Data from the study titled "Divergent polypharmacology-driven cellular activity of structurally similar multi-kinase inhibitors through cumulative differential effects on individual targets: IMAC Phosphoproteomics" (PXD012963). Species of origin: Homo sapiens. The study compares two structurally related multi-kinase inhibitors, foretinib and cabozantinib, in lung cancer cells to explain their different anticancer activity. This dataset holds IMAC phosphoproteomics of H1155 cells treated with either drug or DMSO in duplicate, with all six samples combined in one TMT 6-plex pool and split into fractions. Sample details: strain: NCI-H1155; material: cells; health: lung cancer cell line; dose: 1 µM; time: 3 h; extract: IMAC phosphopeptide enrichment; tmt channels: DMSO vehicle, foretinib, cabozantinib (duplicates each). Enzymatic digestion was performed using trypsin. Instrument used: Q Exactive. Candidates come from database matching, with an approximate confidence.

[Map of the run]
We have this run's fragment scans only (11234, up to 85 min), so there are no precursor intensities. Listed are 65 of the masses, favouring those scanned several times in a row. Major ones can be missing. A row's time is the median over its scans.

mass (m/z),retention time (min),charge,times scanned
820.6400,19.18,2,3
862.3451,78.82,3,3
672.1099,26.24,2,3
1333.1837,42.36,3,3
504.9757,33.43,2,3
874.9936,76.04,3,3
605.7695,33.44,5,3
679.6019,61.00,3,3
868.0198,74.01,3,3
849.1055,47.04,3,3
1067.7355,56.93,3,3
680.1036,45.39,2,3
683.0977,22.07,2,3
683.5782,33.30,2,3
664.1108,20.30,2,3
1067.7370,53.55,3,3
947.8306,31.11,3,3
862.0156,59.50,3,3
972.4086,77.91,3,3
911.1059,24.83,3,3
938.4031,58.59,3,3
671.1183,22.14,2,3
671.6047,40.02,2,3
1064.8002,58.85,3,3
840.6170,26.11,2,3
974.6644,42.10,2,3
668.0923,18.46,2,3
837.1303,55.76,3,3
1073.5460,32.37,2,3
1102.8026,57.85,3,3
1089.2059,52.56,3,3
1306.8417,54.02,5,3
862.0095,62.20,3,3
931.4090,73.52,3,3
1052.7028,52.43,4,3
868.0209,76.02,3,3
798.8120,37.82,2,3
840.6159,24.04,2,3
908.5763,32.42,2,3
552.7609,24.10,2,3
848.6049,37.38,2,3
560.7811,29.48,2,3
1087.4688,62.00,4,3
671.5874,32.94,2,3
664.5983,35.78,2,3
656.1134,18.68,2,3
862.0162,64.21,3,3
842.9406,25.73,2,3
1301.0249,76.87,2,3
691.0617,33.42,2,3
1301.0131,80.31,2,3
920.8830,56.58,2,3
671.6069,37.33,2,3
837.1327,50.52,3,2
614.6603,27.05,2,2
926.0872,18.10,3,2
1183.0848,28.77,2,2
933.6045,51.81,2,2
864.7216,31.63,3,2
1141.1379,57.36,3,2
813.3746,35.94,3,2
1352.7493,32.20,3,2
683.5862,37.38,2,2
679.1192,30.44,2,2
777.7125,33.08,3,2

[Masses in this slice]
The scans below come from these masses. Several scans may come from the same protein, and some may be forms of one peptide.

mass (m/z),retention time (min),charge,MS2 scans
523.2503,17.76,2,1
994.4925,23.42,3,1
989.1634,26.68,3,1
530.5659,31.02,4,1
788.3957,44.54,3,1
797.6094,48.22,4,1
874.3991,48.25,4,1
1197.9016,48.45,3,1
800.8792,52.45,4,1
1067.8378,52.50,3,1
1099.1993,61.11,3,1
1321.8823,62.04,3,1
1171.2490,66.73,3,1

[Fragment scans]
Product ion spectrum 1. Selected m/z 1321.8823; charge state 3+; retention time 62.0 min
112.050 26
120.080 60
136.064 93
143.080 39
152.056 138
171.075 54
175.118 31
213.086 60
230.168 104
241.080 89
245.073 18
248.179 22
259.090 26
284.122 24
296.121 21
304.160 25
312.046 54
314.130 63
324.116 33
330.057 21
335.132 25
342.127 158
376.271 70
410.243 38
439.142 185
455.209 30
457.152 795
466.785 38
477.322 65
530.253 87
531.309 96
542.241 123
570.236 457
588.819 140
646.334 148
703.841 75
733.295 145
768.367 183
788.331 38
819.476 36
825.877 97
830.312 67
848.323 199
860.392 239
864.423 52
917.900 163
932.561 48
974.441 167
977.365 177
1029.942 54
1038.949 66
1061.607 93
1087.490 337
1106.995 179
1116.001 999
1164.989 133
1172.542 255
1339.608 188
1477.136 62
Candidate peptides:
  [+42.0106]-M[+15.9949]DTDLYDEFGNYIGPELDS[+79.9663]DEDDDELGRETK[+229.1629]	99%
Source protein: 116 kDa U5 small nuclear ribonucleoprotein component (EFTUD2, Q15029)
Peak assignments: 1116.001 is y18-H3PO4^2; 457.152 is b4-CH4SO; 570.236 is b5-CH4SO; 1087.490 is y17-H3PO4^2; 1172.542 is y19-H3PO4^2; 860.392 is y13-H3PO4^2; 848.323 is b7-CH4SO; 1339.608 is y22-H3PO4^2; 768.367 is y11^2; 977.365 is b8-CH4SO; 974.441 is y15-H3PO4^2; 917.900 is y14-H3PO4^2; 342.127 is b3-CH4SO; 646.334 is y9^2; 733.295 is b6-CH4SO; 588.819 is y8^2; 1164.989 is y18^2; 230.168 is intact tag; 825.877 is y12^2; 531.309 is y7^2; 1061.607 is y7; 241.080 is b2-CH4SO; 703.841 is y10^2; 376.271 is y1; 1038.949 is y16-H3PO4^2; 477.322 is y2; 120.080 is imm. F; 932.561 is y6; 410.243 is y5^2; 466.785 is y6^2; 819.476 is y5; 455.209 is internal PELD; 335.132 is internal GNY; 284.122 is internal GPE; 245.073 is internal DE

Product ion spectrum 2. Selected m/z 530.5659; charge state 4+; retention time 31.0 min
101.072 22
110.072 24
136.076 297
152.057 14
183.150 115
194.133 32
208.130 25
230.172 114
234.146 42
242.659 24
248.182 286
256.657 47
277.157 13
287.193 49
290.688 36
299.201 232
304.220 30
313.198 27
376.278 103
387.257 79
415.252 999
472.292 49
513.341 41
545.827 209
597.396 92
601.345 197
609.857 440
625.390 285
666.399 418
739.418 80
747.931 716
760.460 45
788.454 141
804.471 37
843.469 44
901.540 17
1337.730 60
Candidate peptides:
  [+229.1629]-ANPLYTEWILEAIK[+229.1629]	70%
Source protein: Histone acetyltransferase KAT6A (KAT6A, Q92794), if the peptide is right
Peak assignments: 415.252 is b2; 747.931 is y10^2; 666.399 is y9^2; 136.076 is imm. Y; 625.390 is b4; 788.454 is b5; 230.172 is intact tag; 376.278 is y1; 597.396 is a4; 739.418 is y10-NH3^2; 387.257 is a2; 760.460 is a5; 804.471 is y11^2; 277.157 is internal LY

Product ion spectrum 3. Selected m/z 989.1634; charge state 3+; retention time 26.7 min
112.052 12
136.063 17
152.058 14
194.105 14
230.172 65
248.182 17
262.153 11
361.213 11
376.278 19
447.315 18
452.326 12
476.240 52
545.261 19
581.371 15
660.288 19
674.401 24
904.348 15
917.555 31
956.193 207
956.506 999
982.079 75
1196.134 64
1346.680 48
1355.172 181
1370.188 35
Candidate peptides:
  [+229.1629]-MDS[+79.9663]DEDEK[+229.1629]EGEEEK[+229.1629]VAK[+229.1629] isolated at M+1	99%
Source protein: Protein IWS1 homolog (IWS1, Q96ST2)
Peak assignments: 982.079 is y11^2; 230.172 is intact tag; 1196.134 is y15-H3PO4^2; 476.240 is b2; 917.555 is y10^2; 674.401 is y8^2; 376.278 is y1; 545.261 is b3-H3PO4; 660.288 is b4-H3PO4; 447.315 is y2; 581.371 is y6^2; 452.326 is y4^2; 361.213 is b1

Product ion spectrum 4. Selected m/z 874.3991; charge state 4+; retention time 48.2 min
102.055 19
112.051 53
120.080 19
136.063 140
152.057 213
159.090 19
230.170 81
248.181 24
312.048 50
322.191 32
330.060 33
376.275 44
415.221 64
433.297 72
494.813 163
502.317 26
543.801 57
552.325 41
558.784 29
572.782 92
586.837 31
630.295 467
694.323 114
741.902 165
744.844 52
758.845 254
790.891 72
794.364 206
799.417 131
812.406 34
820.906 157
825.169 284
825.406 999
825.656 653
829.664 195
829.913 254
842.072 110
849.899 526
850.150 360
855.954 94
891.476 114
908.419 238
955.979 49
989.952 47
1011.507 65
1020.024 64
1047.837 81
Candidate peptides:
  [+229.1629]-GRAEGEWEDQEALDYFS[+79.9663]DK[+229.1629]ES[+79.9663]GK[+229.1629] isolated at M+1	85%
  [+229.1629]-GRAEGEWEDQEALDY[+79.9663]FSDK[+229.1629]ES[+79.9663]GK[+229.1629] isolated at M+1	10%
Source protein: Bcl-2-associated transcription factor 1 (BCLAF1, Q9NYF8)
Peak assignments (first sequence): 630.295 is b9^2; 758.845 is b11^2; 908.419 is b14^2; 794.364 is b12^2; 494.813 is y5-H3PO4^2; 694.323 is b10^2; 572.782 is b8^2; 230.170 is intact tag; 790.891 is y9-H3PO4^2; 433.297 is y2; 415.221 is b6^2; 543.801 is y5^2; 989.952 is b15^2; 376.275 is y1; 552.325 is y6-H3PO4^2; 812.406 is b6-NH3; 322.191 is b4^2; 502.317 is y3-H3PO4; 159.090 is imm. W; 102.055 is imm. E; 120.080 is imm. F

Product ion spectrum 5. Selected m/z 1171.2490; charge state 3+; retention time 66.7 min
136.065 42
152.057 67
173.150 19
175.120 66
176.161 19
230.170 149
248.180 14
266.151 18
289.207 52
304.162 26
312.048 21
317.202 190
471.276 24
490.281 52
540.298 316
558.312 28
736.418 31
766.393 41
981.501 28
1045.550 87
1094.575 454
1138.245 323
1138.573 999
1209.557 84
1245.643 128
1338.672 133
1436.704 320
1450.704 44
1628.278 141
Candidate peptides:
  [+229.1629]-SPGS[+79.9663]PVGEGTGSPPK[+229.1629]WQIGEQEFEALMR isolated at M+2	80%
  [+229.1629]-SPGSPVGEGTGS[+79.9663]PPK[+229.1629]WQIGEQEFEALMR isolated at M+2	5%
Source protein: Alpha-adducin (ADD1, P35611)
Peak assignments (first sequence): 1094.575 is y16^2; 540.298 is b4-H3PO4; 317.202 is b1; 230.170 is intact tag; 1338.672 is y22^2; 1245.643 is y20^2; 1045.550 is b17-H3PO4^2; 1209.557 is y10; 175.120 is y1; 289.207 is a1; 490.281 is y4; 1450.704 is y12; 766.393 is y6; 736.418 is b6-H3PO4; 471.276 is b3

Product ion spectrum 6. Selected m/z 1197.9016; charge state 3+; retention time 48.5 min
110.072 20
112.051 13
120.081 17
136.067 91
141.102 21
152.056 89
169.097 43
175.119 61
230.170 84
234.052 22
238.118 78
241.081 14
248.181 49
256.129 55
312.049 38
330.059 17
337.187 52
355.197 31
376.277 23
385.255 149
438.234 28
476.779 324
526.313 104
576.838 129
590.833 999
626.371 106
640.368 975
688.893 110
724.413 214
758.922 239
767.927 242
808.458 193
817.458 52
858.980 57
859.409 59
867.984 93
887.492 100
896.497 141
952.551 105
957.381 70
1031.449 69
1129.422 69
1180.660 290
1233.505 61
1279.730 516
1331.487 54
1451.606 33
Candidate peptides:
  [+229.1629]-K[+229.1629]YSDVEVPASVTGYSFASDGDSGTC[+57.0215]S[+79.9663]PLR isolated at M+1	80%
  [+229.1629]-K[+229.1629]YSDVEVPASVTGYSFASDGDS[+79.9663]GTC[+57.0215]SPLR isolated at M+1	10%
Source protein: Alpha-adducin (ADD1, P35611)
Peak assignments (first sequence): 590.833 is b6^2; 640.368 is b7^2; 1279.730 is b7; 476.779 is b4^2; 1180.660 is b6; 767.927 is b10^2; 758.922 is b10-H2O^2; 724.413 is b9^2; 808.458 is b11-H2O^2; 385.255 is y3; 896.497 is b13^2; 688.893 is b8^2; 952.551 is b4; 526.313 is b5^2; 887.492 is b13-H2O^2; 867.984 is b12^2; 230.170 is intact tag; 238.118 is internal PAS-H2O; 957.381 is y8; 1031.449 is y10-H3PO4; 1233.505 is y12-H3PO4; 175.119 is y1; 859.409 is y8-H3PO4; 858.980 is b12-H2O^2; 256.129 is internal PAS; 1331.487 is y12; 817.458 is b11^2; 169.097 is internal PA; 355.197 is internal VPAS; 141.102 is internal PA-CO; 120.081 is imm. F

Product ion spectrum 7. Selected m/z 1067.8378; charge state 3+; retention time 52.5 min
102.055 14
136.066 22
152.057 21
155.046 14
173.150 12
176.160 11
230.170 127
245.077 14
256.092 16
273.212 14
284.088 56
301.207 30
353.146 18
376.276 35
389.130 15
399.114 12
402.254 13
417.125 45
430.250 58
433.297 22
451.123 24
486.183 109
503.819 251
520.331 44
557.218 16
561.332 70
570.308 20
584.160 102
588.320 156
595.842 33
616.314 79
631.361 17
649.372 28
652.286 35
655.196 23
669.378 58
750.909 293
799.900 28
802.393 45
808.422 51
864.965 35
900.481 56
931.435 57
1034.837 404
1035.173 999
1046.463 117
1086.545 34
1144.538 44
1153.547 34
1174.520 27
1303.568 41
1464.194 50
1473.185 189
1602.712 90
Candidate peptides:
  [+229.1629]-AEGEWEDQEALDYFS[+79.9663]DK[+229.1629]ESGK[+229.1629] isolated at M+1	99%
Source protein: Bcl-2-associated transcription factor 1 (BCLAF1, Q9NYF8)
Peak assignments: 1035.173 is parent-H3PO4^3 iso1; 1034.837 is parent-H3PO4^3; 750.909 is y9-H3PO4^2; 503.819 is y5^2; 588.320 is a4; 230.170 is intact tag; 1046.463 is b7; 1602.712 is b12; 616.314 is b4; 561.332 is y6^2; 430.250 is b2; 669.378 is y8-H3PO4^2; 931.435 is b6; 900.481 is y12-H3PO4^2; 808.422 is y10-H3PO4^2; 802.393 is b5; 520.331 is y3; 1303.568 is b9; 376.276 is y1; 864.965 is y11-H3PO4^2; 1086.545 is y15-H3PO4^2; 595.842 is y7-H3PO4^2; 301.207 is b1; 649.372 is y4; 799.900 is y9^2; 1174.520 is b8; 433.297 is y2; 631.361 is y4-H2O; 273.212 is a1; 245.077 is internal ED; 102.055 is imm. E; 402.254 is a2

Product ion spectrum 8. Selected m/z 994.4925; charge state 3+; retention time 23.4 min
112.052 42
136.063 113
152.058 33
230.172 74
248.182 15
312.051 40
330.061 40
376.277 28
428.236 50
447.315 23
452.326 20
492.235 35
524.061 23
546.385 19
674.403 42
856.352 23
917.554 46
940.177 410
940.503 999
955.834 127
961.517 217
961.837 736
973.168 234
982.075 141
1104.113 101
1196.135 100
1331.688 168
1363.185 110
Candidate peptides:
  [+229.1629]-M[+15.9949]DS[+79.9663]DEDEK[+229.1629]EGEEEK[+229.1629]VAK[+229.1629] isolated at M+1	90%
Source protein: Protein IWS1 homolog (IWS1, Q96ST2)
Peak assignments: 982.075 is y11^2; 1104.113 is y13^2; 1196.135 is y15-H3PO4^2; 230.172 is intact tag; 428.236 is b2-CH4SO; 917.554 is y10^2; 674.403 is y8^2; 492.235 is b2; 376.277 is y1; 447.315 is y2; 452.326 is y4^2; 546.385 is y3

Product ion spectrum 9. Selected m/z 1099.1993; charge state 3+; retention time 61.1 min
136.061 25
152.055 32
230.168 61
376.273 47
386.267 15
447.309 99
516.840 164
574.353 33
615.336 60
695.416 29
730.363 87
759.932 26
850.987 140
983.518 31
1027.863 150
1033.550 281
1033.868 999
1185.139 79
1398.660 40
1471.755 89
Candidate peptides:
  [+229.1629]-RNDDIS[+79.9663]ELEDLS[+79.9663]ELEDLK[+229.1629]DAK[+229.1629] isolated at M+1	99%
Source protein: SWI/SNF-related matrix-associated actin-dependent regulator of chromatin subfamily A containing DEAD/H box 1 (SMARCAD1, Q9H4L7)
Peak assignments: 516.840 is y5^2; 850.987 is y11-H3PO4^2; 447.309 is y2; 730.363 is b4; 230.168 is intact tag; 615.336 is b3; 376.273 is y1; 1398.660 is b10-H3PO4; 574.353 is y6^2; 695.416 is y8^2; 759.932 is y9^2; 386.267 is b1

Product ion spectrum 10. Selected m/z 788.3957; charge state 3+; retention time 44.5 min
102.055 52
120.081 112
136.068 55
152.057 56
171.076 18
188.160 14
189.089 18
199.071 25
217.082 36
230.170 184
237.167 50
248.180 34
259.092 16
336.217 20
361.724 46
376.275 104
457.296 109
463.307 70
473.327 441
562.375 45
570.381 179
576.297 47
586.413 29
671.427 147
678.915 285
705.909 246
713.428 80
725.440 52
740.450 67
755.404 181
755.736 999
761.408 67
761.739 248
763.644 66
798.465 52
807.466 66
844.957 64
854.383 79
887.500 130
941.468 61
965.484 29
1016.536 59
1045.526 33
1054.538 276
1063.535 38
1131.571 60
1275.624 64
Candidate peptides:
  [+229.1629]-YNS[+79.9663]YDISRDTLYVSK[+229.1629] isolated at M+1	90%
Source protein: DENN domain-containing protein 5B (DENND5B, Q6ZUT9)
Peak assignments: 755.736 is parent-H3PO4^3 iso1; 705.909 is y10^2; 230.170 is intact tag; 755.404 is parent-H3PO4^3; 376.275 is y1; 854.383 is b5-H3PO4; 463.307 is y2; 844.957 is y12^2; 725.440 is y4; 576.297 is b3-H3PO4; 562.375 is y3

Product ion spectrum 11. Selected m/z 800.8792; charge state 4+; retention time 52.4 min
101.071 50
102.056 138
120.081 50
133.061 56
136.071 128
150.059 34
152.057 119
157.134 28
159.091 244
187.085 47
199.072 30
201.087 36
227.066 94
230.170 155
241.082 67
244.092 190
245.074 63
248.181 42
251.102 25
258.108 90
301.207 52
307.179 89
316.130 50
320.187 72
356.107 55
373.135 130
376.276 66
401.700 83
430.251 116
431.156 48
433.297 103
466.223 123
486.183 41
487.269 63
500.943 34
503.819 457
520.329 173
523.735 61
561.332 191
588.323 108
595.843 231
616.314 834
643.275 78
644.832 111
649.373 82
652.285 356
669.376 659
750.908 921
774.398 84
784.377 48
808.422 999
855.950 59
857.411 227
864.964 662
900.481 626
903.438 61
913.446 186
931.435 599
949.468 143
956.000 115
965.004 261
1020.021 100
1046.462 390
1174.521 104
Candidate peptides:
  [+229.1629]-AEGEWEDQEALDYFS[+79.9663]DK[+229.1629]ESGK[+229.1629]	99%
Source protein: Bcl-2-associated transcription factor 1 (BCLAF1, Q9NYF8)
Peak assignments: 808.422 is y10-H3PO4^2; 750.908 is y9-H3PO4^2; 616.314 is b4; 864.964 is y11-H3PO4^2; 669.376 is y8-H3PO4^2; 900.481 is y12-H3PO4^2; 931.435 is b6; 503.819 is y5^2; 1046.462 is b7; 965.004 is y13-H3PO4^2; 159.091 is imm. W; 595.843 is y7-H3PO4^2; 857.411 is y10^2; 561.332 is y6^2; 244.092 is internal DQ; 520.329 is y3; 230.170 is intact tag; 949.468 is y12^2; 102.056 is imm. E; 373.135 is internal EDQ; 430.251 is b2; 644.832 is y7^2; 588.323 is a4; 1174.521 is b8; 433.297 is y2; 227.066 is internal ED-H2O; 258.108 is internal QE; 649.373 is y4; 376.276 is y1; 245.074 is internal ED; 487.269 is b3; 903.438 is a6; 301.207 is b1; 101.071 is imm. Q; 120.081 is imm. F; 316.130 is internal EW; 431.156 is internal WED; 784.377 is b5-H2O; 201.087 is internal EA

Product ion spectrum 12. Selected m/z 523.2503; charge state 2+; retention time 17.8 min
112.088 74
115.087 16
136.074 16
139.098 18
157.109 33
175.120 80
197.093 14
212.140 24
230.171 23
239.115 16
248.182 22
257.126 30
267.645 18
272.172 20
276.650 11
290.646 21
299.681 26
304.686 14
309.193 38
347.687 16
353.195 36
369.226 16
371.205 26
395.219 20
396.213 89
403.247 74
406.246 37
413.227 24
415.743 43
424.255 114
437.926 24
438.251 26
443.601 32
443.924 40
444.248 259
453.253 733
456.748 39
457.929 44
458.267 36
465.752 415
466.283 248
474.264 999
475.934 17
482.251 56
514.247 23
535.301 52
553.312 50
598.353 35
Candidate peptides: no confident match

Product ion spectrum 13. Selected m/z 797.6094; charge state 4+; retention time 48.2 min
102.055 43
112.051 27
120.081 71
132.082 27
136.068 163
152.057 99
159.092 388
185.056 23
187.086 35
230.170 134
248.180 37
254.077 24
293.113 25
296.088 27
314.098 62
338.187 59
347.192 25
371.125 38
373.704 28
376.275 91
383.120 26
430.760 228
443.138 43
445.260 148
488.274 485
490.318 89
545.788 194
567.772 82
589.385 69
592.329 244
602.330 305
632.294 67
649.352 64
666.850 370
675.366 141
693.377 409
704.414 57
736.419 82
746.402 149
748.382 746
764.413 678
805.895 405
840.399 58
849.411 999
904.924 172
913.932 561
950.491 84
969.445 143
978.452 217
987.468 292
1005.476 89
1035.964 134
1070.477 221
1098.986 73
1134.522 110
Candidate peptides:
  [+229.1629]-NTFTAWS[+79.9663]DEESDYEIDDRDVNK[+229.1629]	99%
Source protein: La-related protein 1 (LARP1, Q6PKG0)
Peak assignments: 849.411 is y12^2; 748.382 is y10^2; 764.413 is b5; 913.932 is y13^2; 488.274 is y6^2; 693.377 is b4; 805.895 is y11^2; 159.092 is imm. W; 666.850 is y9^2; 602.330 is y8^2; 592.329 is b3; 430.760 is y5^2; 1070.477 is y16-H3PO4^2; 978.452 is y14^2; 545.788 is y7^2; 904.924 is y13-H2O^2; 746.402 is b5-H2O; 445.260 is b2; 969.445 is y14-H2O^2; 675.366 is b4-H2O; 1035.964 is y15^2; 230.170 is intact tag; 376.275 is y1; 490.318 is y2; 950.491 is b6; 736.419 is a5; 120.081 is imm. F; 589.385 is y3; 840.399 is y12-H2O^2; 704.414 is y4; 102.055 is imm. E; 293.113 is internal YE

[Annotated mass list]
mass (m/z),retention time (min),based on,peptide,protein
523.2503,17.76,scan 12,not assigned,-
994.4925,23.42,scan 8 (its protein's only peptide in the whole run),[+229.1629]-M[+15.9949]DS[+79.9663]DEDEK[+229.1629]EGEEEK[+229.1629]VAK[+229.1629] isolated at M+1,IWS1 (rests on one peptide)
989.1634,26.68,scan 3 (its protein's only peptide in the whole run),[+229.1629]-MDS[+79.9663]DEDEK[+229.1629]EGEEEK[+229.1629]VAK[+229.1629] isolated at M+1,IWS1 (rests on one peptide)
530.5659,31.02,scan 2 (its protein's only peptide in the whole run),[+229.1629]-ANPLYTEWILEAIK[+229.1629] (uncertain),"KAT6A, if the peptide is right (rests on one peptide)"
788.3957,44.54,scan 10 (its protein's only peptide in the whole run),[+229.1629]-YNS[+79.9663]YDISRDTLYVSK[+229.1629] isolated at M+1,DENND5B (rests on one peptide)
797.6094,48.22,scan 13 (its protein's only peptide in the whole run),[+229.1629]-NTFTAWS[+79.9663]DEESDYEIDDRDVNK[+229.1629],LARP1 (rests on one peptide)
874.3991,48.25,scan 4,[+229.1629]-GRAEGEWEDQEALDYFS[+79.9663]DK[+229.1629]ES[+79.9663]GK[+229.1629] isolated at M+1 (site uncertain),BCLAF1
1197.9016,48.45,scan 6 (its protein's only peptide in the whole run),[+229.1629]-K[+229.1629]YSDVEVPASVTGYSFASDGDSGTC[+57.0215]S[+79.9663]PLR isolated at M+1 (site uncertain),ADD1 (rests on one peptide)
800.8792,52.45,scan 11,[+229.1629]-AEGEWEDQEALDYFS[+79.9663]DK[+229.1629]ESGK[+229.1629],BCLAF1
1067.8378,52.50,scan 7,[+229.1629]-AEGEWEDQEALDYFS[+79.9663]DK[+229.1629]ESGK[+229.1629] isolated at M+1,BCLAF1
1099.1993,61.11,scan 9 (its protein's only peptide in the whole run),[+229.1629]-RNDDIS[+79.9663]ELEDLS[+79.9663]ELEDLK[+229.1629]DAK[+229.1629] isolated at M+1,SMARCAD1 (rests on one peptide)
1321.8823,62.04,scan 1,[+42.0106]-M[+15.9949]DTDLYDEFGNYIGPELDS[+79.9663]DEDDDELGRETK[+229.1629],EFTUD2
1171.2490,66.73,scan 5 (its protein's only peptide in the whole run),[+229.1629]-SPGS[+79.9663]PVGEGTGSPPK[+229.1629]WQIGEQEFEALMR isolated at M+2 (site uncertain),ADD1 (rests on one peptide)

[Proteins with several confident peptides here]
- Scans 4, 7 and 11: 2 peptides of Bcl-2-associated transcription factor 1 (BCLAF1, Q9NYF8). These scans cover residues 369-391 of its 920 residues.
- Scans 5 and 6: 2 peptides of Alpha-adducin (ADD1, P35611). These scans cover residues 355-382 and 406-434 of its 737 residues.